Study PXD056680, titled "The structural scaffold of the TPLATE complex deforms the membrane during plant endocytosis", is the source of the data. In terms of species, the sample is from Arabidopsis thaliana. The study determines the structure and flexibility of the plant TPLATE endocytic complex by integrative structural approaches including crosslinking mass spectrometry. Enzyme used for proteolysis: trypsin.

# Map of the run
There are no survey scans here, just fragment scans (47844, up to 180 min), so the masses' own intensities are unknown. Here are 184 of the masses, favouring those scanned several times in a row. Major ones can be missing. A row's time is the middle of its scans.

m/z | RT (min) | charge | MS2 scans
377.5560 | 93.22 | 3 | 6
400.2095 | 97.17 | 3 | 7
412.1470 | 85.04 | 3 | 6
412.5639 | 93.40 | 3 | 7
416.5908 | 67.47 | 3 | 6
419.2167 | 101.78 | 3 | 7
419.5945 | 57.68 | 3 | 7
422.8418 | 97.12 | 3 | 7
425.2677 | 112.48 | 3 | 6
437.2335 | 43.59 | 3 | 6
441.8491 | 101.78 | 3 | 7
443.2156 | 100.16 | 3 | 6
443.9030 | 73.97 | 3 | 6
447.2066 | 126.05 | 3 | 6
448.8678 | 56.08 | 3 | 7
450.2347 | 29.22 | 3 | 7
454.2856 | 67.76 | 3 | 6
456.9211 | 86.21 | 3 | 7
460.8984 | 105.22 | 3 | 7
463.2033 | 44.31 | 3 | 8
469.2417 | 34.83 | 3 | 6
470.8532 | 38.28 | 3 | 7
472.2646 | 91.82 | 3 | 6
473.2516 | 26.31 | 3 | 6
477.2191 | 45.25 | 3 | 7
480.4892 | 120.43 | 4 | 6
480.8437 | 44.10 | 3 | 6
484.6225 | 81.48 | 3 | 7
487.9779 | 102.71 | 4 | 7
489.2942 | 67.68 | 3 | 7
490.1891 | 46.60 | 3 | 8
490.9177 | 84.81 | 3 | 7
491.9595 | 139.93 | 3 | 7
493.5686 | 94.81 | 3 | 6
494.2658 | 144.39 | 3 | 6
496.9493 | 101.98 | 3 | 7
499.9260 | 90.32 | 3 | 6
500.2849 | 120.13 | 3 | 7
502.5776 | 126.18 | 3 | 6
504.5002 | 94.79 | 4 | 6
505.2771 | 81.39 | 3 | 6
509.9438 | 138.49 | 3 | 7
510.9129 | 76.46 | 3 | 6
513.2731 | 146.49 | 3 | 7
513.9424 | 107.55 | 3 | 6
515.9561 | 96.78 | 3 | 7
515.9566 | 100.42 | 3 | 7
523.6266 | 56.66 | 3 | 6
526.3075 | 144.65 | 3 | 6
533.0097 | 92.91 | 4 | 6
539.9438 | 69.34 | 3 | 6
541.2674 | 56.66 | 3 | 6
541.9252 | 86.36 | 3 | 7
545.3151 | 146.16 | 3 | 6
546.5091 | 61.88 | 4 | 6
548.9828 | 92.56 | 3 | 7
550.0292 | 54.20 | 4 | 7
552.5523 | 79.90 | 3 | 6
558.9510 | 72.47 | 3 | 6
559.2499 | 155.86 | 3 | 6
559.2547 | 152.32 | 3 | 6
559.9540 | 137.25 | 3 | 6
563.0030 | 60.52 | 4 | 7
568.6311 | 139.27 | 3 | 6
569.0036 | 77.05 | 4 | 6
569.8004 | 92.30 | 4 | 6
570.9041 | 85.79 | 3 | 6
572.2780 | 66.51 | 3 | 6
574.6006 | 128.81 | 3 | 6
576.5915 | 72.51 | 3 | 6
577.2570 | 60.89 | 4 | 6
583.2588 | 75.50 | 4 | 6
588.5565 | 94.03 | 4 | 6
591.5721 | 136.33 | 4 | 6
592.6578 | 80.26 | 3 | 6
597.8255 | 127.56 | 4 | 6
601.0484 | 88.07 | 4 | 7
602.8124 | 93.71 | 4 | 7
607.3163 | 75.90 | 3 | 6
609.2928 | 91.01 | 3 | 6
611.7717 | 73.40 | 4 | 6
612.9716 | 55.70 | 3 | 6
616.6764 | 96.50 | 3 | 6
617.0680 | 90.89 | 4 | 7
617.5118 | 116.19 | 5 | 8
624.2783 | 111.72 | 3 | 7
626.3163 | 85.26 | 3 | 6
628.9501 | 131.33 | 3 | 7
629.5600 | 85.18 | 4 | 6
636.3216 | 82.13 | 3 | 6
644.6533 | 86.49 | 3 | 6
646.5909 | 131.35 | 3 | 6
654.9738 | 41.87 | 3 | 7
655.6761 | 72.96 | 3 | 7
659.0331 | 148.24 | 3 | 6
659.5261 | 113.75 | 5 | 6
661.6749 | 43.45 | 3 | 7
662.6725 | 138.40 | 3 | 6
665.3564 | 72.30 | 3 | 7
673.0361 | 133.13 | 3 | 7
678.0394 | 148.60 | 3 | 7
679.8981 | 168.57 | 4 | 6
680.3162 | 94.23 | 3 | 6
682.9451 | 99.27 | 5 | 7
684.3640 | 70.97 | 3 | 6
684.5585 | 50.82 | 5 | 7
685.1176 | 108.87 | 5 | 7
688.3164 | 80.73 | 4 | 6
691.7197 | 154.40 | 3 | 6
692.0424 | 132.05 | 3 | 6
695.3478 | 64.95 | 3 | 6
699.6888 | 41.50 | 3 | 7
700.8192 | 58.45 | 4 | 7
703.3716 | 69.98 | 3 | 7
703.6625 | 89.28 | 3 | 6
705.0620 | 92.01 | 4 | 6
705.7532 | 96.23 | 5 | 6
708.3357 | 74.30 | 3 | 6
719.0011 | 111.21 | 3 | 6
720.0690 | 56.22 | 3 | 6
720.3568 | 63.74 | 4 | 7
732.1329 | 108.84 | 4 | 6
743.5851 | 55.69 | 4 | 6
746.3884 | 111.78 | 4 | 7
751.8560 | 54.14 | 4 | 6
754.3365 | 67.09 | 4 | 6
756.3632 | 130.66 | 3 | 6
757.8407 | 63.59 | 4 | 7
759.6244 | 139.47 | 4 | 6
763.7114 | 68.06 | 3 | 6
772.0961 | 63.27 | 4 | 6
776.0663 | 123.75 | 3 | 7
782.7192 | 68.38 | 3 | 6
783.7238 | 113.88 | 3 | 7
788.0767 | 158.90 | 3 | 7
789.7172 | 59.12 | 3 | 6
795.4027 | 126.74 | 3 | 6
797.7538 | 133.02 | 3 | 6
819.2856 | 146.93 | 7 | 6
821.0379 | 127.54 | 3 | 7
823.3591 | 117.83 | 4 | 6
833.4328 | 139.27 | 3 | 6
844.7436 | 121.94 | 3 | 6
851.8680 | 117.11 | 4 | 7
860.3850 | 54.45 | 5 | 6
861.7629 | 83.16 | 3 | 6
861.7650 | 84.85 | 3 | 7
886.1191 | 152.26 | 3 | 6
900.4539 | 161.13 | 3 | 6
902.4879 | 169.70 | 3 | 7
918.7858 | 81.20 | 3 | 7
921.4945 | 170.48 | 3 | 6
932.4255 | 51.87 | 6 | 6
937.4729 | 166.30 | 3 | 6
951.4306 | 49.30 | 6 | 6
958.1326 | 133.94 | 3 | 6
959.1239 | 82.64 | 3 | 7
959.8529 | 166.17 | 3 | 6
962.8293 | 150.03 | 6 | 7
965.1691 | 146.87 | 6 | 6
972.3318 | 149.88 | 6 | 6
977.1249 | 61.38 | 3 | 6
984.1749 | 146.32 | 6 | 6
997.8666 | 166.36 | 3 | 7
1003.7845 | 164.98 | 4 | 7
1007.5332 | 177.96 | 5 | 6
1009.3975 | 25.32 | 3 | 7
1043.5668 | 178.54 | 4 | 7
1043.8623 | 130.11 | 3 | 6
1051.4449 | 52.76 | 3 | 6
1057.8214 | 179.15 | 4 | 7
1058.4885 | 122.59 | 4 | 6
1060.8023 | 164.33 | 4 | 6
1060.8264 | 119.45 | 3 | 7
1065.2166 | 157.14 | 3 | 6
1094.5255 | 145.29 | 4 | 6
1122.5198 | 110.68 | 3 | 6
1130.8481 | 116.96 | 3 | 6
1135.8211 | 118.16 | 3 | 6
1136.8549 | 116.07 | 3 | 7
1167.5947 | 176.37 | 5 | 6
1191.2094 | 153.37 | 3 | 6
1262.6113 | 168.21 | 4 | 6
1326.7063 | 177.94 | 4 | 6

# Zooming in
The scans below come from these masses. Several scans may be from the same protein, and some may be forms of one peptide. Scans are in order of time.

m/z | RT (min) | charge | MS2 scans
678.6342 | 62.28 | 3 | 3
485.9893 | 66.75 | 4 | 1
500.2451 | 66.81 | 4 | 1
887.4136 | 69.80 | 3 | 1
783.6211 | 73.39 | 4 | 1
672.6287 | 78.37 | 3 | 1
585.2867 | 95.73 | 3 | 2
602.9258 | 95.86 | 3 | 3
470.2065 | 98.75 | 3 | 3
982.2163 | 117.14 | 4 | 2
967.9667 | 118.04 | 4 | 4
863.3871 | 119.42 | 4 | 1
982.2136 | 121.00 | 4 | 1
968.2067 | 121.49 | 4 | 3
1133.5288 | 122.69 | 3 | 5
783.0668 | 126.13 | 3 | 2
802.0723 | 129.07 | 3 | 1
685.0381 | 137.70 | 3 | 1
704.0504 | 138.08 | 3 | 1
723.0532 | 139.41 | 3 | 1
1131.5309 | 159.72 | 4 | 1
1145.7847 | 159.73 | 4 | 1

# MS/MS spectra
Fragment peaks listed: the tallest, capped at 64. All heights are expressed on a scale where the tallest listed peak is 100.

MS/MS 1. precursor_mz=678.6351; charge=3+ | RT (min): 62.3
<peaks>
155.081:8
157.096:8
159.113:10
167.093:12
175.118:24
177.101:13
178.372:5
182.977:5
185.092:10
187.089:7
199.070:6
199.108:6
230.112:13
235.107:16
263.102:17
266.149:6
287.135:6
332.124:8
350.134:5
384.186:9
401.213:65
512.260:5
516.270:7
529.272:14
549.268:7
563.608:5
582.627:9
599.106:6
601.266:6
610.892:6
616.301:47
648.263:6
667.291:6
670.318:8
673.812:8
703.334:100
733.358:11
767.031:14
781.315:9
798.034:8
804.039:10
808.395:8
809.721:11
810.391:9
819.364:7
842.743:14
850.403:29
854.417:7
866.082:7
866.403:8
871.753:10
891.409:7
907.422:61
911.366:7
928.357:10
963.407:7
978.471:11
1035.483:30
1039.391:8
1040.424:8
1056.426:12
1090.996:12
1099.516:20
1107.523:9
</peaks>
Candidate: FDSFNTSEAGAGFSSQPER
Reliability: 99%
From: Calcium-binding EF hand family protein (ATEH1, Q9LM78)
Peak annotations: [(175.118, "y1"), (235.107, "a2"), (263.102, "b2"), (287.135, "y2-NH3"), (332.124, "b3-H2O"), (350.134, "b3"), (384.186, "y3-NH3"), (401.213, "y3"), (529.272, "y4"), (616.301, "y5"), (703.334, "y6"), (781.315, "b7-H2O"), (850.403, "y7"), (907.422, "y8"), (928.357, "b8"), (1035.483, "y10"), (1039.391, "b10-NH3"), (1056.426, "b10")]

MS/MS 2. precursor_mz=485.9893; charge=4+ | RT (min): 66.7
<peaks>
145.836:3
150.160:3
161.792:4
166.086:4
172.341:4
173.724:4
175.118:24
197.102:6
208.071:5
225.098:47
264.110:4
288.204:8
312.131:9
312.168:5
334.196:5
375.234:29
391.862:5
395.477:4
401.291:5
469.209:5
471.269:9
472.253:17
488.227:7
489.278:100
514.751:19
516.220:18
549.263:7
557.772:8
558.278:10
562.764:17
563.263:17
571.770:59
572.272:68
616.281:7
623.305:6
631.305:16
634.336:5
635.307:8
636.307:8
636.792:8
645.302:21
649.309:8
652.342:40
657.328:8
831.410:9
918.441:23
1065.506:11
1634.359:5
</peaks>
Candidate: SHSGFLDRQNFYNSLR
Reliability: 99%
From: Calcium-binding EF hand family protein (ATEH1, Q9LM78)
Peak annotations: [(175.118, "y1"), (197.102, "a2"), (225.098, "b2"), (288.204, "y2"), (312.131, "b3"), (375.234, "y3"), (471.269, "y4-H2O"), (472.253, "y4-NH3"), (488.227, "a5"), (489.278, "y4"), (514.751, "b9++"), (516.220, "b5"), (562.764, "b10-H2O++"), (563.263, "b10-NH3++"), (571.770, "b10++"), (572.272, "b10++ 13C"), (634.336, "y5-H2O"), (635.307, "y5-NH3"), (636.307, "b11-H2O++"), (636.792, "b11-NH3++"), (645.302, "b11++"), (652.342, "y5"), (918.441, "y15-H2O++")]

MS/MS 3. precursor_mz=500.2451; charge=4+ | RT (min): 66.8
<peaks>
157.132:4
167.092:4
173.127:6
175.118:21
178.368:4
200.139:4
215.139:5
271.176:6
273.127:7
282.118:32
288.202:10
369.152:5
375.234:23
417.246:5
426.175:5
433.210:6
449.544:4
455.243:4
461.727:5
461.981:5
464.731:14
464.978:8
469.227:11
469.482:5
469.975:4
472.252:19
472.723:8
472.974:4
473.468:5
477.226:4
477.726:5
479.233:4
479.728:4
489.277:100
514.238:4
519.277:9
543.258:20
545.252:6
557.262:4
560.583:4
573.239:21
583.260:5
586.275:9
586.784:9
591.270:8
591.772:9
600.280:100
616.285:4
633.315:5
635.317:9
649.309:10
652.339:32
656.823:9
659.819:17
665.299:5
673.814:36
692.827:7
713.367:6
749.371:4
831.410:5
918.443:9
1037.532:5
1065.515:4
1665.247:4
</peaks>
Candidate: [+57.0215]-SHSGFLDRQNFYNSLR
Reliability: 45%
Runners-up: SH[+57.0215]SGFLDRQNFYNSLR (confidence 30%)
Localization is not certain.
From: Calcium-binding EF hand family protein (ATEH1, Q9LM78), if the peptide is right
Peak annotations for the first candidate: [(175.118, "y1"), (271.176, "y2-NH3"), (282.118, "b2"), (288.202, "y2"), (369.152, "b3"), (375.234, "y3"), (426.175, "b4"), (433.210, "internal-GFLD"), (449.544, "b11+++"), (472.252, "y4-NH3"), (479.233, "b8++"), (489.277, "y4"), (514.238, "internal-DRQN"), (543.258, "b9++"), (573.239, "b5"), (591.270, "b10-H2O++"), (591.772, "b10-NH3++"), (600.280, "b10++"), (635.317, "y5-NH3"), (652.339, "y5"), (656.823, "y10++"), (665.299, "b11-NH3++"), (673.814, "b11++"), (713.367, "y11++"), (918.443, "y15-H2O++")]

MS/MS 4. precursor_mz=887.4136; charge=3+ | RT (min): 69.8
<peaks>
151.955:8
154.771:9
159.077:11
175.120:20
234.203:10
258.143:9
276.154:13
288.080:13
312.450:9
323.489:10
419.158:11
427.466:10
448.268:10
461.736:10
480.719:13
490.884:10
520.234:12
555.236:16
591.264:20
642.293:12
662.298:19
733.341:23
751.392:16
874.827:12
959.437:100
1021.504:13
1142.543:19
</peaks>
Candidate: APFANHLGNGYSASSNLPEAAADEEK
Reliability: 90%
From: Calcium-binding EF hand family protein (ATEH1, Q9LM78)
Peak annotations: [(159.077, "internal-SA"), (258.143, "y2-H2O"), (276.154, "y2"), (461.736, "b9++"), (520.234, "y4"), (591.264, "y5"), (642.293, "b13-NH3++"), (662.298, "y6"), (733.341, "y7"), (751.392, "b7"), (959.437, "y9"), (1142.543, "b11")]

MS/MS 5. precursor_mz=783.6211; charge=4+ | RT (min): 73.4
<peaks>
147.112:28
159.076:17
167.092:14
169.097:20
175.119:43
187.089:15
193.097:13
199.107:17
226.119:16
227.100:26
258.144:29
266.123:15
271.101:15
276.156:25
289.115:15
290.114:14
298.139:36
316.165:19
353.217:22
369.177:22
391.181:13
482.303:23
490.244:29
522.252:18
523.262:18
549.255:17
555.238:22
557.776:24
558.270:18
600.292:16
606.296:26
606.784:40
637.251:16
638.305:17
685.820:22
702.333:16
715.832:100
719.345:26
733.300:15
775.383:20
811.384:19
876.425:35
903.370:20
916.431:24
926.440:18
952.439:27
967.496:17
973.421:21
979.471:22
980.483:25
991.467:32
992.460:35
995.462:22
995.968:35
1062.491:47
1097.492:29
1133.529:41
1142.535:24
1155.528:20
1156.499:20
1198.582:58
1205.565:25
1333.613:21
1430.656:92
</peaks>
Against scan 4, the neutral mass is about 471.24 Da heavier. The peaks in common include scan 4's b11 and y2. Shifted by that mass: scan 4's y4 to 991.467 (y8 here), y5 to 1062.491 (y9 here), y6 to 1133.529 (y10 here), y9 to 1430.656 (y13 here).
Candidate: APFANHLGNGYSASSNLPEAAADEEKVDEK
Reliability: 99%
From: Calcium-binding EF hand family protein (ATEH1, Q9LM78)
Peak annotations: [(147.112, "y1"), (159.076, "internal-SA"), (169.097, "b2"), (187.089, "y3-H2O++"), (199.107, "internal-PE-CO"), (227.100, "internal-PE"), (258.144, "y2-H2O"), (271.101, "internal-SSN-H2O"), (276.156, "y2"), (289.115, "internal-SSN"), (298.139, "internal-PEA"), (316.165, "b3"), (369.177, "internal-PEAA"), (391.181, "y3"), (490.244, "y4"), (555.238, "internal-PEAAAD"), (638.305, "b6"), (715.832, "y13++"), (876.425, "y7"), (916.431, "y17++"), (979.471, "b10"), (980.483, "b10 13C"), (991.467, "y8"), (995.462, "y19++"), (995.968, "y19++ 13C"), (1062.491, "y9"), (1133.529, "y10"), (1142.535, "b11"), (1333.613, "y12"), (1430.656, "y13")]

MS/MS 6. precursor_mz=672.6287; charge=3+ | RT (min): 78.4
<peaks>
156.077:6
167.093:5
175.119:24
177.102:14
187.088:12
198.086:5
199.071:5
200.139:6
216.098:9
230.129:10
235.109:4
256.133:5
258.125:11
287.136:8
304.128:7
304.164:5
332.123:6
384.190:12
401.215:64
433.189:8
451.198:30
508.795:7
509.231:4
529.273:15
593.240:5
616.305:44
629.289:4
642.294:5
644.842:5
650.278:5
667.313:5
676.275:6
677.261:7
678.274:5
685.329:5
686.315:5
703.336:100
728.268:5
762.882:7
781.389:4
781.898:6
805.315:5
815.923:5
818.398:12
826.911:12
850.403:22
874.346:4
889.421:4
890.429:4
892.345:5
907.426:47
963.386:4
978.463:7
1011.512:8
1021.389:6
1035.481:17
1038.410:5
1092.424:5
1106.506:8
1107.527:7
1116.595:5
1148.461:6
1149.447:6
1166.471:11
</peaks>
Compared with scan 1, the neutral mass is about 18.02 Da lighter. Recurring here: scan 1's y1, y3, y4, y5, y6, y7, y8 and y10. Moved by the same mass: scan 1's b3 to 332.123, b10 to 1038.410.
Candidate: FD[-18.0106]SFNTSEAGAGFSSQPER
Reliability: 55%
Runners-up: FDS[-18.0106]FNTSEAGAGFSSQPER (confidence 20%); FDSFNT[-18.0106]SEAGAGFSSQPER (confidence 10%)
Localization is not certain.
From: Calcium-binding EF hand family protein (ATEH1, Q9LM78)
Peak annotations for the first candidate: [(175.119, "y1"), (198.086, "internal-NT-H2O"), (216.098, "internal-NT"), (235.109, "internal-SF"), (256.133, "y4-H2O++"), (287.136, "y2-NH3"), (304.128, "a3"), (304.164, "y2"), (332.123, "b3"), (384.190, "y3-NH3"), (401.215, "y3"), (529.273, "y4"), (593.240, "b5"), (616.305, "y5"), (676.275, "b6-H2O"), (677.261, "b6-NH3"), (685.329, "y6-H2O"), (686.315, "y6-NH3"), (703.336, "y6"), (850.403, "y7"), (889.421, "y8-H2O"), (890.429, "y8-H2O 13C"), (892.345, "b8-H2O"), (907.426, "y8"), (963.386, "b9-H2O"), (978.463, "y9"), (1021.389, "b10-NH3"), (1035.481, "y10"), (1038.410, "b10"), (1092.424, "b11-NH3"), (1148.461, "b12-H2O"), (1149.447, "b12-NH3"), (1166.471, "b12")]

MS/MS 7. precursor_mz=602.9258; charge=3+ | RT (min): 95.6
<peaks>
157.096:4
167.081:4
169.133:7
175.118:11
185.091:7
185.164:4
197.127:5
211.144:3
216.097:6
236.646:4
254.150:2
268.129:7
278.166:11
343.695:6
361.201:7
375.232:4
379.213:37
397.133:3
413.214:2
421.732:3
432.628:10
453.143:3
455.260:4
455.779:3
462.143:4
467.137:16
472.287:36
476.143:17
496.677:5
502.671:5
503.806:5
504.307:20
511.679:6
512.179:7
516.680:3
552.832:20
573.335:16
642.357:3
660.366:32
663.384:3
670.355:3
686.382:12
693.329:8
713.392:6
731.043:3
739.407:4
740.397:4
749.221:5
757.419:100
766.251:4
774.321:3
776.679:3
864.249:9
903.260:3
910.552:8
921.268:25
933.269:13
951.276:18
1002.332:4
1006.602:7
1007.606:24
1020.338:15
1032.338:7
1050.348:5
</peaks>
Candidate: SQFAFDDSVPSTPLSR plus an iron(III) ion in place of three protons (+52.911 Da), site not determined
Reliability: 90%
From: Calcium-binding EF hand family protein (ATEH1, Q9LM78)
Peak annotations: [(157.096, "internal-PS-CO"), (167.081, "internal-PS-H2O"), (169.133, "internal-VP-CO"), (175.118, "y1"), (185.091, "internal-PS"), (197.127, "internal-VP"), (211.144, "internal-PL"), (216.097, "b2"), (236.646, "y4++"), (278.166, "y5-H2O++"), (375.232, "y3"), (379.213, "y7++"), (455.260, "y4-NH3"), (472.287, "y4"), (573.335, "y5"), (642.357, "y6-H2O"), (660.366, "y6"), (739.407, "y7-H2O"), (740.397, "y7-NH3"), (749.221, "b6"), (757.419, "y7"), (864.249, "b7"), (933.269, "b8-H2O"), (951.276, "b8"), (1032.338, "b9-H2O"), (1050.348, "b9")]

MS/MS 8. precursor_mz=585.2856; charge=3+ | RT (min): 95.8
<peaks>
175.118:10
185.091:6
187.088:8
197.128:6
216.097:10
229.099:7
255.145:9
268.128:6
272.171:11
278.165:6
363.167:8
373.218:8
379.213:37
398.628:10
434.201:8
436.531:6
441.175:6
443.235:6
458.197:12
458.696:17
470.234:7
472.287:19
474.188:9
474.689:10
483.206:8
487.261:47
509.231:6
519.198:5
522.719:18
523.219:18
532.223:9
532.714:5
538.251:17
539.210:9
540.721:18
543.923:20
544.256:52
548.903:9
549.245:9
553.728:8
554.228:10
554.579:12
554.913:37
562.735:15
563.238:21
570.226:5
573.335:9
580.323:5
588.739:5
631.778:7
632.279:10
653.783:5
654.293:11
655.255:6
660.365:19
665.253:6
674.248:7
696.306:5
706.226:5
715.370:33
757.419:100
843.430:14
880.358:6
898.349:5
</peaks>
Compared with scan 7, this peptide measures about 52.92 Da lighter. Recurring here: scan 7's b2, y1, y4, y5, y6, y7 and y7++. Shifted by that mass: that scan's b6 to 696.306, b8 to 898.349.
Candidate: SQFAFDDSVPSTPLSR
Reliability: 99%
From: Calcium-binding EF hand family protein (ATEH1, Q9LM78)
Peak annotations: [(175.118, "y1"), (216.097, "b2"), (278.165, "y5-H2O++"), (363.167, "b3"), (379.213, "y7++"), (434.201, "b4"), (472.287, "y4"), (573.335, "y5"), (660.365, "y6"), (696.306, "b6"), (757.419, "y7"), (880.358, "b8-H2O"), (898.349, "b8")]

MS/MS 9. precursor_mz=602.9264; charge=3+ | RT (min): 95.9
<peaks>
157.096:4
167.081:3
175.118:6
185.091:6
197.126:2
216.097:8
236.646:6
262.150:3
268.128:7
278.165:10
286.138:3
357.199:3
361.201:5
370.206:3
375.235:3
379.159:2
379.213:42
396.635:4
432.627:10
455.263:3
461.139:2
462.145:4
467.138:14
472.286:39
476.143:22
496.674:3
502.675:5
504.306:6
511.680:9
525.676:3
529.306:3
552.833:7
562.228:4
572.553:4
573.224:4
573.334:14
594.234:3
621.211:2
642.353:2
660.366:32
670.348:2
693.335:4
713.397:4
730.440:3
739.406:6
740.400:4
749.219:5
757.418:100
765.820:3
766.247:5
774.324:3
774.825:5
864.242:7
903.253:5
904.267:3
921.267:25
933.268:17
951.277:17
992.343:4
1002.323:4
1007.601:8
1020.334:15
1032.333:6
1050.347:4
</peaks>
Same precursor as scan 7 and at about the same time. Recurring here: that scan's y1, y3, y4, y4++, y5, y6, y7 and y7++.
Candidate: SQFAFDDSVPSTPLSR + an iron(III) ion in place of three protons (+52.911 Da) (site open)
Reliability: 90%
From: Calcium-binding EF hand family protein (ATEH1, Q9LM78)
Peak annotations: [(157.096, "internal-PS-CO"), (167.081, "internal-PS-H2O"), (175.118, "y1"), (185.091, "internal-PS"), (197.126, "internal-VP"), (216.097, "b2"), (236.646, "y4++"), (262.150, "y2"), (268.128, "internal-PST-H2O"), (278.165, "y5-H2O++"), (286.138, "internal-PST"), (370.206, "y7-H2O++"), (375.235, "y3"), (379.213, "y7++"), (455.263, "y4-NH3"), (472.286, "y4"), (573.334, "y5"), (642.353, "y6-H2O"), (660.366, "y6"), (739.406, "y7-H2O"), (740.400, "y7-NH3"), (749.219, "b6"), (757.418, "y7"), (864.242, "b7"), (933.268, "b8-H2O"), (951.277, "b8"), (1032.333, "b9-H2O"), (1050.347, "b9")]

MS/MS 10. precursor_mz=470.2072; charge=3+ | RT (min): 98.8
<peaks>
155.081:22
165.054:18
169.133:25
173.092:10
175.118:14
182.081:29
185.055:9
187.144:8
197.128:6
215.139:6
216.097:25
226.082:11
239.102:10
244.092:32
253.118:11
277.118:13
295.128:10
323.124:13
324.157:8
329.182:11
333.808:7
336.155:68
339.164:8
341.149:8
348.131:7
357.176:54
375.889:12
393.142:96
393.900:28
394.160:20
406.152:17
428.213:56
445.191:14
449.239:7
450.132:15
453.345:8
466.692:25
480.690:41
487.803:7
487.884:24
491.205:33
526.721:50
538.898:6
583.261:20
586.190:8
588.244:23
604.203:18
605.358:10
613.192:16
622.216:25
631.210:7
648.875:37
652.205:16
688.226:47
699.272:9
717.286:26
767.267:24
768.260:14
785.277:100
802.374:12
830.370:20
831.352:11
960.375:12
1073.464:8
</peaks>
Candidate: NELAPVPGEIPGY with an iron(III) ion in place of three protons (+52.911 Da) (unlocalised)
Reliability: 90%
From: DNA-damage-repair/toleration protein 111 (DRT111, P42698)
Peak annotations: [(182.081, "y1"), (216.097, "a2"), (226.082, "b2-H2O"), (239.102, "y2"), (244.092, "b2"), (329.182, "a3"), (336.155, "y3"), (339.164, "b3-H2O"), (357.176, "b3"), (428.213, "b4"), (449.239, "y4")]

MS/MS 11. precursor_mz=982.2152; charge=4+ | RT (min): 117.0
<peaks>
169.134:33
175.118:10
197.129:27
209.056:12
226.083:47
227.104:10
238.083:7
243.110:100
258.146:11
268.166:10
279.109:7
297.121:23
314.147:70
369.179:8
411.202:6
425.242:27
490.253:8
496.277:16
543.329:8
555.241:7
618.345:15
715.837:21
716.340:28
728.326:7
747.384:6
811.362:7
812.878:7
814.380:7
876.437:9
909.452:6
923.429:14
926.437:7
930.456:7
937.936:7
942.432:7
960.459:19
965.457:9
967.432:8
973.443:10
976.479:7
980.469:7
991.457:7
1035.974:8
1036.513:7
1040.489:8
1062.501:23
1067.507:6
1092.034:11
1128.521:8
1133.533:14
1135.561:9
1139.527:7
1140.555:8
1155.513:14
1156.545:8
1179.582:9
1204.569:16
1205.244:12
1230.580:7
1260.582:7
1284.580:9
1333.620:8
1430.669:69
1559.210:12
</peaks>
Candidate: unknown

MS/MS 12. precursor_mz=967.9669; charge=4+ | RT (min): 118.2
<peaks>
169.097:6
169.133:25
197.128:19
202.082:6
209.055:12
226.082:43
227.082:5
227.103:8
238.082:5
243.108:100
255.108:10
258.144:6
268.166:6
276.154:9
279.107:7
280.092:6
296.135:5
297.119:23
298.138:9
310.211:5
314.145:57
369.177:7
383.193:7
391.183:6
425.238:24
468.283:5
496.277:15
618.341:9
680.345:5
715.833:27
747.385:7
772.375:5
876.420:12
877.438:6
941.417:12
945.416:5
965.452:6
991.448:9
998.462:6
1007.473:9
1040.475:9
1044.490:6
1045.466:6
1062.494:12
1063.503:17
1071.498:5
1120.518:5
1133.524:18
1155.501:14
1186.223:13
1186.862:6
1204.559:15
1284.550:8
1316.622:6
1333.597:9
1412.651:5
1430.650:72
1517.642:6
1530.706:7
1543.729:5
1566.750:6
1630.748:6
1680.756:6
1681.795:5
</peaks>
Against scan 5, the neutral mass is about 737.38 Da heavier. Shared peaks include that scan's y3, y7, y8, y9, y10, y12, y13 and y13++.
Candidate: NQAPVLDAPFANHLGNGYSASSNLPEAAADEEKVDEK
Reliability: 90%
From: Calcium-binding EF hand family protein (ATEH1, Q9LM78)
Peak annotations: [(169.097, "internal-AP"), (169.133, "internal-PV-CO"), (197.128, "internal-PV"), (202.082, "internal-SN"), (226.082, "b2-NH3"), (227.103, "internal-PE"), (243.108, "b2"), (258.144, "y2-H2O"), (268.166, "internal-APV"), (276.154, "y2"), (296.135, "b3-H2O"), (297.119, "b3-NH3"), (298.138, "internal-PEA"), (310.211, "internal-PVL"), (314.145, "b3"), (369.177, "internal-PEAA"), (391.183, "y3"), (425.238, "internal-PVLD"), (496.277, "internal-PVLDA"), (618.341, "y5"), (680.345, "internal-PFANHL"), (715.833, "y13++"), (747.385, "y6"), (772.375, "y14++"), (876.420, "y7"), (991.448, "y8"), (1044.490, "y30+++"), (1045.466, "y9-NH3"), (1062.494, "y9"), (1120.518, "y32+++"), (1133.524, "y10"), (1204.559, "y11"), (1333.597, "y12"), (1412.651, "y13-H2O"), (1430.650, "y13"), (1530.706, "y29++"), (1543.729, "y14"), (1681.795, "b33-NH3++")]

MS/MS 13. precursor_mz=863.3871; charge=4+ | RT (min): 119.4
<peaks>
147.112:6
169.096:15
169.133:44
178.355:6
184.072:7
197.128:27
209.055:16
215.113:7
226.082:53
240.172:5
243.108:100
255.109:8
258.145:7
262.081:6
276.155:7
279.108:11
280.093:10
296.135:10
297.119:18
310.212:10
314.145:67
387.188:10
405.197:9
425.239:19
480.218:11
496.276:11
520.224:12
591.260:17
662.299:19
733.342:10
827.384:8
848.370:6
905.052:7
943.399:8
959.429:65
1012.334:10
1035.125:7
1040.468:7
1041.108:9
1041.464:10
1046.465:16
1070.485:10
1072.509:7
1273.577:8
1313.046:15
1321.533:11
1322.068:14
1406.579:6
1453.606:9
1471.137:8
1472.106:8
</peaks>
Candidate: no confident match

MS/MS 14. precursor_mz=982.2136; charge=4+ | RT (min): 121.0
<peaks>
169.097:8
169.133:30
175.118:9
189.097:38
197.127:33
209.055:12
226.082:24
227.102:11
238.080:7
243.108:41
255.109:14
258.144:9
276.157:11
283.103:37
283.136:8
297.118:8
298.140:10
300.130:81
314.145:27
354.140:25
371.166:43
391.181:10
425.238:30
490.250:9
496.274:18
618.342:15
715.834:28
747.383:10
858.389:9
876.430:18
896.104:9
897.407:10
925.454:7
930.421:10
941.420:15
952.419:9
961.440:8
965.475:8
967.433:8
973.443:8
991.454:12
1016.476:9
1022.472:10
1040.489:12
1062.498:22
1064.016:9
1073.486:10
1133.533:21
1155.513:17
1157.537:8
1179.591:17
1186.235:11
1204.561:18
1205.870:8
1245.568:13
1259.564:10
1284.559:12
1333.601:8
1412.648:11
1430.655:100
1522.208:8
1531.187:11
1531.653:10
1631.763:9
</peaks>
Candidate: [+57.0215]-NQAPVLDAPFANHLGNGYSASSNLPEAAADEEKVDEK
Reliability: 25%
Runners-up: NQAPVLDAPFANH[+57.0215]LGNGYSASSNLPEAAADEEKVDEK (confidence 10%)
Localization is not certain.
From: Calcium-binding EF hand family protein (ATEH1, Q9LM78), if the peptide is right
Peak annotations for the first candidate: [(169.097, "internal-AP"), (169.133, "internal-PV-CO"), (197.127, "internal-PV"), (227.102, "internal-PE"), (258.144, "y2-H2O"), (276.157, "y2"), (283.103, "b2-NH3"), (298.140, "internal-PEA"), (300.130, "b2"), (354.140, "b3-NH3"), (371.166, "b3"), (391.181, "y3"), (425.238, "internal-PVLD"), (490.250, "y4"), (496.274, "internal-PVLDA"), (618.342, "y5"), (715.834, "y13++"), (747.383, "y6"), (876.430, "y7"), (973.443, "y8-H2O"), (991.454, "y8"), (1062.498, "y9"), (1133.533, "y10"), (1204.561, "y11"), (1333.601, "y12"), (1412.648, "y13-H2O"), (1430.655, "y13"), (1522.208, "y29-NH3++")]

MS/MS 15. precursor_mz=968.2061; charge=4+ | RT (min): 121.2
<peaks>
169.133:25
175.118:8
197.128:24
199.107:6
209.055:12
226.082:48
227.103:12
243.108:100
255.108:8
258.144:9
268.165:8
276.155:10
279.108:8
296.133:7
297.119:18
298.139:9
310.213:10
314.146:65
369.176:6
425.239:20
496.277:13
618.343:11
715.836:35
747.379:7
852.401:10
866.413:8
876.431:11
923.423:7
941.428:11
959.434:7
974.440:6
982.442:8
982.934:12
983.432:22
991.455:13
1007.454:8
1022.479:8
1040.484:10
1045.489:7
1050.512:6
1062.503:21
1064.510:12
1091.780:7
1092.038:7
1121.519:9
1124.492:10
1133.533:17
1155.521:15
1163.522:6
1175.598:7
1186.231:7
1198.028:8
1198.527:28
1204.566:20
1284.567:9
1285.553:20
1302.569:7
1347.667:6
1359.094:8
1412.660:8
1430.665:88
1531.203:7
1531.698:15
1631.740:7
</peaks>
Relative to scan 12, this peptide measures about 0.96 Da heavier. The peaks in common include that scan's y6, y7, y8, y9, y10, y11, y13 and y13++. Shifted by that mass, divided by the ion's charge: scan 12's y29++ to 1531.203.
Candidate: NQAPVLDAPFANHLGN[+0.9840]GYSASSNLPEAAADEEKVDEK
Reliability: 60%
Runners-up: NQAPVLDAPFAN[+0.9840]HLGNGYSASSNLPEAAADEEKVDEK (confidence 10%); NQAPVLDAPFANHLGNGYSASSN[+0.9840]LPEAAADEEKVDEK (confidence 10%)
Localization is not certain.
From: Calcium-binding EF hand family protein (ATEH1, Q9LM78)
Peak annotations for the first candidate: [(169.133, "internal-PV-CO"), (197.128, "internal-PV"), (199.107, "internal-PE-CO"), (226.082, "b2-NH3"), (227.103, "internal-PE"), (243.108, "b2"), (258.144, "y2-H2O"), (268.165, "internal-APV"), (276.155, "y2"), (296.133, "b3-H2O"), (297.119, "b3-NH3"), (298.139, "internal-PEA"), (310.213, "internal-PVL"), (314.146, "b3"), (369.176, "internal-PEAA"), (425.239, "internal-PVLD"), (496.277, "internal-PVLDA"), (618.343, "y5"), (715.836, "y13++"), (747.379, "y6"), (876.431, "y7"), (974.440, "y8-NH3"), (991.455, "y8"), (1062.503, "y9"), (1133.533, "y10"), (1155.521, "b23-NH3++"), (1186.231, "y34+++"), (1204.566, "y11"), (1412.660, "y13-H2O"), (1430.665, "y13"), (1531.203, "y29++"), (1531.698, "y29++ 13C")]

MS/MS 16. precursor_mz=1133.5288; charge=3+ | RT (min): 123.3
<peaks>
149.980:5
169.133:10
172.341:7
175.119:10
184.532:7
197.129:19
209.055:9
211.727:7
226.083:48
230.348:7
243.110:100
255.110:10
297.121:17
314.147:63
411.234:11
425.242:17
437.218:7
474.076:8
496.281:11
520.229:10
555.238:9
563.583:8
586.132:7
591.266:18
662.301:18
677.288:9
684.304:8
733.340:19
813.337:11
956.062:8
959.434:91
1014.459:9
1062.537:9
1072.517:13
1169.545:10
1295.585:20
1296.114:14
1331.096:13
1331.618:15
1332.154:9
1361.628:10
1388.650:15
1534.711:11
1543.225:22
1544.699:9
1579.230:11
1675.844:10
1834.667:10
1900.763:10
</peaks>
Candidate: NQAPVLDAPFANHLGN[+0.9840]GYSASSNLPEAAADEEK
Reliability: 40%
Runners-up: NQAPVLDAPFANHLGNGYSASSN[+0.9840]LPEAAADEEK (confidence 35%); NQAPVLDAPFAN[+0.9840]HLGNGYSASSNLPEAAADEEK (confidence 10%)
Localization is not certain.
From: Calcium-binding EF hand family protein (ATEH1, Q9LM78)
Peak annotations for the first candidate: [(169.133, "internal-PV-CO"), (197.129, "internal-PV"), (226.083, "b2-NH3"), (243.110, "b2"), (297.121, "b3-NH3"), (314.147, "b3"), (425.242, "internal-PVLD"), (496.281, "internal-PVLDA"), (520.229, "y4"), (555.238, "internal-PEAAAD"), (591.266, "y5"), (662.301, "y6"), (733.340, "y7"), (959.434, "y9"), (1072.517, "y10"), (1169.545, "y11-NH3"), (1295.585, "y25++"), (1331.096, "y26++"), (1534.711, "y30-NH3++"), (1543.225, "y30++")]

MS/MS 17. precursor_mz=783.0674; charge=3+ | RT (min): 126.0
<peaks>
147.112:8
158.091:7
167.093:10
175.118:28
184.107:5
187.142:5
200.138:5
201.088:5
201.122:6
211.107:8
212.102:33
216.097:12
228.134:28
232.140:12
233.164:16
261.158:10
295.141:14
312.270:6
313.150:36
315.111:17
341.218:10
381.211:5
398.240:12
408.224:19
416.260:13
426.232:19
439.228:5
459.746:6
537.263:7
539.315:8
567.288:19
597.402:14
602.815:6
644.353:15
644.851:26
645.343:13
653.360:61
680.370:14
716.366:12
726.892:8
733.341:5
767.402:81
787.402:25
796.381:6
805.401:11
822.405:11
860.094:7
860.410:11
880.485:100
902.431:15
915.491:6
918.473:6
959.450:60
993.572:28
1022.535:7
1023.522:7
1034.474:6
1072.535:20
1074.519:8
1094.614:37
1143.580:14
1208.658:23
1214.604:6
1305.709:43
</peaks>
Candidate: VQLAETYLSQAALGDANADAIGR
Reliability: 99%
From: Ribulose bisphosphate carboxylase/oxygenase activase, chloroplastic (RCA, P10896)
Peak annotations: [(158.091, "y1-NH3"), (175.118, "y1"), (200.138, "a2"), (211.107, "b2-NH3"), (228.134, "b2"), (232.140, "y2"), (341.218, "b3"), (416.260, "y4"), (716.366, "y7"), (787.402, "y8"), (805.401, "b7"), (902.431, "y9"), (959.450, "y10"), (1072.535, "y11"), (1143.580, "y12"), (1214.604, "y13")]

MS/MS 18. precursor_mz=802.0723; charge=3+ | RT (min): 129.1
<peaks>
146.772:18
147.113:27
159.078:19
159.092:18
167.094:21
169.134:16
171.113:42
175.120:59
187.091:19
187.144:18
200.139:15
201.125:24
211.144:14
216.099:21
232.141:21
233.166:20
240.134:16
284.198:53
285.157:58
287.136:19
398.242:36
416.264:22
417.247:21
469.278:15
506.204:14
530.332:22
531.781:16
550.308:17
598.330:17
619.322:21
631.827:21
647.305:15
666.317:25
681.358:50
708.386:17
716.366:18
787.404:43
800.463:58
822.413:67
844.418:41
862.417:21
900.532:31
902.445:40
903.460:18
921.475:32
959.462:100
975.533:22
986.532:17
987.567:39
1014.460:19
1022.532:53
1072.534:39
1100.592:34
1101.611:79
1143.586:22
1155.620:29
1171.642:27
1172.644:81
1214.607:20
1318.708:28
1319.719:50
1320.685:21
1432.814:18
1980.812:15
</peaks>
Relative to scan 17, this peptide measures about 57.01 Da heavier. The peaks in common include that scan's y4, y7, y8, y9, y10, y11, y12 and y13. Shifted by that mass: that scan's b2 to 285.157, b3 to 398.242, b7 to 862.417.
Candidate: [+57.0215]-VQLAETYLSQAALGDANADAIGR
Reliability: 70%
From: Ribulose bisphosphate carboxylase/oxygenase activase, chloroplastic (RCA, P10896), if the peptide is right
Peak annotations: [(175.120, "y1"), (232.141, "y2"), (285.157, "b2"), (287.136, "internal-SQA"), (398.242, "b3"), (416.264, "y4"), (469.278, "b4"), (598.330, "b5"), (681.358, "b6-H2O"), (716.366, "y7"), (787.404, "y8"), (844.418, "b7-H2O"), (862.417, "b7"), (902.445, "y9"), (959.462, "y10"), (975.533, "b8"), (1072.534, "y11"), (1143.586, "y12"), (1214.607, "y13")]

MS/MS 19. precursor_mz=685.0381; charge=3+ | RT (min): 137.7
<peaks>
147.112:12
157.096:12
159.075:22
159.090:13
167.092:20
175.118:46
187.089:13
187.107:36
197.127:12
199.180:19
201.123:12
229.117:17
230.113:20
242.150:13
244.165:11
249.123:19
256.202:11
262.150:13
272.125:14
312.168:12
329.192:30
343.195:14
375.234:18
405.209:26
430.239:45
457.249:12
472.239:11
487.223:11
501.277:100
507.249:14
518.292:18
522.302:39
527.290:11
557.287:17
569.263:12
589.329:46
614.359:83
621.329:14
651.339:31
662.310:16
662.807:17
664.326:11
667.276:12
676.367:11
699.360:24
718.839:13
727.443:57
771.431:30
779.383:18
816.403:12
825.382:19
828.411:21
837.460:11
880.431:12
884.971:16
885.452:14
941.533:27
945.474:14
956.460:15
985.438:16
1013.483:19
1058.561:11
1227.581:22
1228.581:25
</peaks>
Candidate: TQLENLEQGVDVLIATPGR
Reliability: 99%
From: DEAD-box ATP-dependent RNA helicase 50 (RH50, Q8GUG7)
Peak annotations: [(157.096, "internal-GV"), (175.118, "y1"), (230.113, "b2"), (242.150, "internal-QL"), (272.125, "internal-GVD"), (312.168, "y3-NH3"), (329.192, "y3"), (343.195, "b3"), (430.239, "y4"), (472.239, "b4"), (501.277, "y5"), (614.359, "y6"), (699.360, "b6"), (727.443, "y7"), (828.411, "b7"), (941.533, "y9"), (956.460, "b8"), (1013.483, "b9"), (1227.581, "b11"), (1228.581, "b11 13C")]

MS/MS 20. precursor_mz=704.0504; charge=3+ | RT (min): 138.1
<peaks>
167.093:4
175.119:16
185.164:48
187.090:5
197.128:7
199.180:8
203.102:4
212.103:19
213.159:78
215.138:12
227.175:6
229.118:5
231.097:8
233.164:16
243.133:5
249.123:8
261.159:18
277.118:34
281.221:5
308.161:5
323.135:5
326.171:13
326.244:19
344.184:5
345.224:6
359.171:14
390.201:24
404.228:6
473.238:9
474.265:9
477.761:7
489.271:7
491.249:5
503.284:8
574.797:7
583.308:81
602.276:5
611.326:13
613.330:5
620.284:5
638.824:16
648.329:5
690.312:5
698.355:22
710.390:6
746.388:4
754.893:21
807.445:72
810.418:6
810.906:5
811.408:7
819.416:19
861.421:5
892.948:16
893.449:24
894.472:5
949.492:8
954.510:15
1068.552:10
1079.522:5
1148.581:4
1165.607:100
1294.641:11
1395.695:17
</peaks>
Candidate: VLIFEITEPNFPVHEAVR
Reliability: 99%
From: DNA-damage-repair/toleration protein 111 (DRT111, P42698)
Peak annotations: [(175.119, "y1"), (185.164, "a2"), (197.128, "internal-PV"), (199.180, "internal-LI-CO"), (203.102, "internal-TE-CO"), (212.103, "internal-PN"), (213.159, "b2"), (215.138, "internal-IT"), (227.175, "internal-LI"), (231.097, "internal-TE"), (233.164, "internal-IF-CO"), (243.133, "internal-EI"), (249.123, "internal-FE-CO"), (261.159, "internal-IF"), (277.118, "internal-FE"), (326.244, "b3"), (345.224, "y3"), (359.171, "internal-PNF"), (390.201, "internal-IFE"), (404.228, "y7++"), (474.265, "y4"), (477.761, "y8++"), (491.249, "internal-FEIT"), (503.284, "internal-LIFE"), (574.797, "y10-NH3++"), (583.308, "y10++"), (611.326, "y5"), (638.824, "y11-H2O++"), (698.355, "y12++"), (710.390, "y6"), (746.388, "y13-NH3++"), (754.893, "y13++"), (807.445, "y7"), (810.418, "b14-NH3++"), (810.906, "y14-NH3++"), (811.408, "y14-NH3++ 13C"), (819.416, "y14++"), (892.948, "y15++"), (893.449, "y15++ 13C"), (949.492, "y16++"), (954.510, "y8"), (1068.552, "y9"), (1148.581, "y10-NH3"), (1165.607, "y10"), (1294.641, "y11"), (1395.695, "y12")]

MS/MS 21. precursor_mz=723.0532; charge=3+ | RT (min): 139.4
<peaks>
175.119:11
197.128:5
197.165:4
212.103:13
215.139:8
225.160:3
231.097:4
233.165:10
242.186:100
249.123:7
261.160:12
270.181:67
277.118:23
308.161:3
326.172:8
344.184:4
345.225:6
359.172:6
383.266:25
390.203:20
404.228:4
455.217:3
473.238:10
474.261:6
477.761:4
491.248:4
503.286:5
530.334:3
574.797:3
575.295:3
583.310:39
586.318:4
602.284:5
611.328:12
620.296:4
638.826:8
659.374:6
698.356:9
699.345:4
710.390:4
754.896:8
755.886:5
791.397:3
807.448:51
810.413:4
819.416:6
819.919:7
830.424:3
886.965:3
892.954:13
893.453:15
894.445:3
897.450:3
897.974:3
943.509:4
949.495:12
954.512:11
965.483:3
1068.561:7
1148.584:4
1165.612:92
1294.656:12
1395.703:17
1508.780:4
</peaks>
Compared with scan 20, the neutral mass is about 57.01 Da heavier. Shared peaks include scan 20's y10++, y11, y12, y12++, y13++, y14++, y15++ and y16++.
Candidate: [+57.0215]-VLIFEITEPNFPVHEAVR
Reliability: 70%
From: DNA-damage-repair/toleration protein 111 (DRT111, P42698), if the peptide is right
Peak annotations: [(175.119, "y1"), (197.128, "internal-PV"), (212.103, "internal-PN"), (215.139, "internal-IT"), (231.097, "internal-TE"), (233.165, "internal-IF-CO"), (242.186, "a2"), (249.123, "internal-FE-CO"), (261.160, "internal-IF"), (270.181, "b2"), (277.118, "internal-FE"), (326.172, "internal-EIT-H2O"), (344.184, "internal-EIT"), (345.225, "y3"), (359.172, "internal-PNF"), (383.266, "b3"), (390.203, "internal-IFE"), (404.228, "y7++"), (477.761, "y8++"), (491.248, "internal-FEIT"), (503.286, "internal-LIFE"), (530.334, "b4"), (574.797, "y10-NH3++"), (575.295, "y10-NH3++ 13C"), (583.310, "y10++"), (611.328, "y5"), (638.826, "y11-H2O++"), (659.374, "b5"), (698.356, "y12++"), (710.390, "y6"), (754.896, "y13++"), (807.448, "y7"), (810.413, "y14-H2O++"), (819.416, "y14++"), (819.919, "y14++ 13C"), (892.954, "y15++"), (893.453, "y15++ 13C"), (949.495, "y16++"), (954.512, "y8"), (1068.561, "y9"), (1148.584, "y10-NH3"), (1165.612, "y10"), (1294.656, "y11"), (1395.703, "y12"), (1508.780, "y13")]

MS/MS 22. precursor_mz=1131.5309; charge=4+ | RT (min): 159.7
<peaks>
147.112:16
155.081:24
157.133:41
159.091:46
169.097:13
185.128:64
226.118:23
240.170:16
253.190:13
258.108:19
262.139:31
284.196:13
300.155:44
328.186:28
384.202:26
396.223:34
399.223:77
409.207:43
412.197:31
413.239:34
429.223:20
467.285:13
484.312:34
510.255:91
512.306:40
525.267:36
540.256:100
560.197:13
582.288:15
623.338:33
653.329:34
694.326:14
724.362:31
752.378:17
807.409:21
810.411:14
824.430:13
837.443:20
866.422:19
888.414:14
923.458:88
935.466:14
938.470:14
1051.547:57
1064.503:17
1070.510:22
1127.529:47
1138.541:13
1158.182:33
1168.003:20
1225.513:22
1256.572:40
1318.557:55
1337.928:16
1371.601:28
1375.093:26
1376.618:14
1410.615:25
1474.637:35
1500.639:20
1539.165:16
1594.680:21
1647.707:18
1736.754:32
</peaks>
Candidate: ALVDLPAGWQPGIQEGAALWDEEWDKFEDEGFGNEITFDK
Reliability: 99%
From: Calcium-binding EF hand family protein (ATEH1, Q9LM78)
Peak annotations: [(147.112, "y1"), (155.081, "internal-PG"), (157.133, "a2"), (159.091, "W immonium"), (169.097, "internal-PA"), (185.128, "b2"), (226.118, "internal-QP"), (258.108, "internal-QE"), (262.139, "y2"), (284.196, "b3"), (328.186, "internal-LVD"), (396.223, "internal-QPGI"), (399.223, "b4"), (409.207, "y3"), (412.197, "internal-WQP"), (484.312, "a5"), (510.255, "y4"), (512.306, "b5"), (525.267, "internal-PGIQE"), (540.256, "internal-PAGWQ"), (560.197, "internal-WDEE"), (582.288, "internal-PGIQEG"), (623.338, "y5"), (752.378, "y6"), (866.422, "y7"), (888.414, "y15++"), (1051.547, "b10"), (1070.510, "y9"), (1127.529, "y10"), (1158.182, "y30+++"), (1168.003, "y19++"), (1225.513, "y20++"), (1256.572, "y11"), (1318.557, "y21++"), (1337.928, "y35+++"), (1371.601, "y12"), (1375.093, "y22++"), (1410.615, "y23++"), (1474.637, "y25++"), (1500.639, "y13"), (1539.165, "y26++"), (1594.680, "y27-NH3++"), (1647.707, "y14"), (1736.754, "y30++")]

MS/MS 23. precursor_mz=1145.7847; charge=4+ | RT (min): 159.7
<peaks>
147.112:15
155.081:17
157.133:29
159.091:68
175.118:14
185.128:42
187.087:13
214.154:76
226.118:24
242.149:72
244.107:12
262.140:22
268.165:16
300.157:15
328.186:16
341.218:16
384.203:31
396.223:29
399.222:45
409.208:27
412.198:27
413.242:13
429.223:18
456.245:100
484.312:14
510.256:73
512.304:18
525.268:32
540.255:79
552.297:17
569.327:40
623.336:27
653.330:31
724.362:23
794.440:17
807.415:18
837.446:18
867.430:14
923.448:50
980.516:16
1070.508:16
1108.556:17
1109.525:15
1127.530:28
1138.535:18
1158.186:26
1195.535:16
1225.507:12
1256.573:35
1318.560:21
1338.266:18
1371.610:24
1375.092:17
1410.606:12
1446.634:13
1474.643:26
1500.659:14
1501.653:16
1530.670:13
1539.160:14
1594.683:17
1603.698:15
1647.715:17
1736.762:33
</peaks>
Against scan 22, the neutral mass is about 57.02 Da heavier. Shared peaks include scan 22's y20++, y21++, y22++, y23++, y25++, y26++, y30++ and y30+++. Shifted by that mass: that scan's b2 to 242.149, b3 to 341.218, b4 to 456.245, b5 to 569.327, y7 to 923.448 (y8 here).
Candidate: [+57.0215]-ALVDLPAGWQPGIQEGAALWDEEWDKFEDEGFGNEITFDK
Reliability: 70%
From: Calcium-binding EF hand family protein (ATEH1, Q9LM78), if the peptide is right
Peak annotations: [(147.112, "y1"), (155.081, "internal-PG"), (157.133, "internal-AL-CO"), (159.091, "W immonium"), (185.128, "internal-AL"), (214.154, "a2"), (226.118, "internal-QP"), (242.149, "b2"), (244.107, "internal-GW"), (262.140, "y2"), (268.165, "internal-PGI"), (328.186, "internal-LVD"), (341.218, "b3"), (396.223, "internal-QPGI"), (409.208, "y3"), (412.198, "internal-WQP"), (456.245, "b4"), (510.256, "y4"), (525.268, "internal-PGIQE"), (540.255, "internal-PAGWQ"), (569.327, "b5"), (623.336, "y5"), (794.440, "b8"), (923.448, "y8"), (980.516, "b9"), (1070.508, "y9"), (1109.525, "y10-H2O"), (1127.530, "y10"), (1158.186, "y30+++"), (1225.507, "y20++"), (1256.573, "y11"), (1318.560, "y21++"), (1371.610, "y12"), (1375.092, "y22++"), (1410.606, "y23++"), (1474.643, "y25++"), (1500.659, "y13"), (1501.653, "y13 13C"), (1530.670, "y26-NH3++"), (1539.160, "y26++"), (1594.683, "y27-NH3++"), (1647.715, "y14"), (1736.762, "y30++")]

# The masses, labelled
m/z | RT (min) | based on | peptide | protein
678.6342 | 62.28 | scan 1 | FDSFNTSEAGAGFSSQPER | ATEH1
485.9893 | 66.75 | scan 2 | SHSGFLDRQNFYNSLR | ATEH1
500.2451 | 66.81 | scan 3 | [+57.0215]-SHSGFLDRQNFYNSLR (only a guess) | ATEH1, if the peptide is right
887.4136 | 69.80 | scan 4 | APFANHLGNGYSASSNLPEAAADEEK | ATEH1
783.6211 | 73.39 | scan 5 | APFANHLGNGYSASSNLPEAAADEEKVDEK | ATEH1
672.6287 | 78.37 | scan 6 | FD[-18.0106]SFNTSEAGAGFSSQPER (site uncertain) | ATEH1
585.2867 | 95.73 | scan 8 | SQFAFDDSVPSTPLSR | ATEH1
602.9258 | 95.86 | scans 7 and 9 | SQFAFDDSVPSTPLSR with an iron(III) ion in place of three protons (+52.911 Da); the site is not settled | ATEH1
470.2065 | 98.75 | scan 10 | NELAPVPGEIPGY and an iron(III) ion in place of three protons (+52.911 Da), position not fixed by the fragments | DRT111
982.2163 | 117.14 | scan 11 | unknown | -
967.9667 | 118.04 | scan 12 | NQAPVLDAPFANHLGNGYSASSNLPEAAADEEKVDEK | ATEH1
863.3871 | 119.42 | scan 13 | unknown | -
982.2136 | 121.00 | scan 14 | [+57.0215]-NQAPVLDAPFANHLGNGYSASSNLPEAAADEEKVDEK (only a guess) | ATEH1, if the peptide is right
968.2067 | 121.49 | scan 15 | NQAPVLDAPFANHLGN[+0.9840]GYSASSNLPEAAADEEKVDEK (site uncertain) | ATEH1
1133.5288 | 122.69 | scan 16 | NQAPVLDAPFANHLGN[+0.9840]GYSASSNLPEAAADEEK (site uncertain) | ATEH1
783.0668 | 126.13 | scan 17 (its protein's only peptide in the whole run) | VQLAETYLSQAALGDANADAIGR | RCA (rests on one peptide)
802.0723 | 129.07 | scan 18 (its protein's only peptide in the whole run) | [+57.0215]-VQLAETYLSQAALGDANADAIGR (uncertain) | RCA, if the peptide is right (rests on one peptide)
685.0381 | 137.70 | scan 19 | TQLENLEQGVDVLIATPGR | RH50
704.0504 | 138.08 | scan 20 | VLIFEITEPNFPVHEAVR | DRT111
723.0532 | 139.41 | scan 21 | [+57.0215]-VLIFEITEPNFPVHEAVR (uncertain) | DRT111, if the peptide is right
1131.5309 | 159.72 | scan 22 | ALVDLPAGWQPGIQEGAALWDEEWDKFEDEGFGNEITFDK | ATEH1
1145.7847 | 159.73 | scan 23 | [+57.0215]-ALVDLPAGWQPGIQEGAALWDEEWDKFEDEGFGNEITFDK (uncertain) | ATEH1, if the peptide is right

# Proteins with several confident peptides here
- Scans 1, 2, 4, 5, 6, 7, 8, 9, 12, 15, 16 and 22: 8 peptides of Calcium-binding EF hand family protein (ATEH1, Q9LM78). These scans cover residues 55-70, 508-544, 678-717, 859-874 and 898-916 of its 1019 residues. Scans 3, 14 and 23 may belong here too.
- Scans 10 and 20: 2 peptides of DNA-damage-repair/toleration protein 111 (DRT111, P42698). These scans cover residues 317-334 and 375-387 of its 387 residues. Scan 21 may belong here too.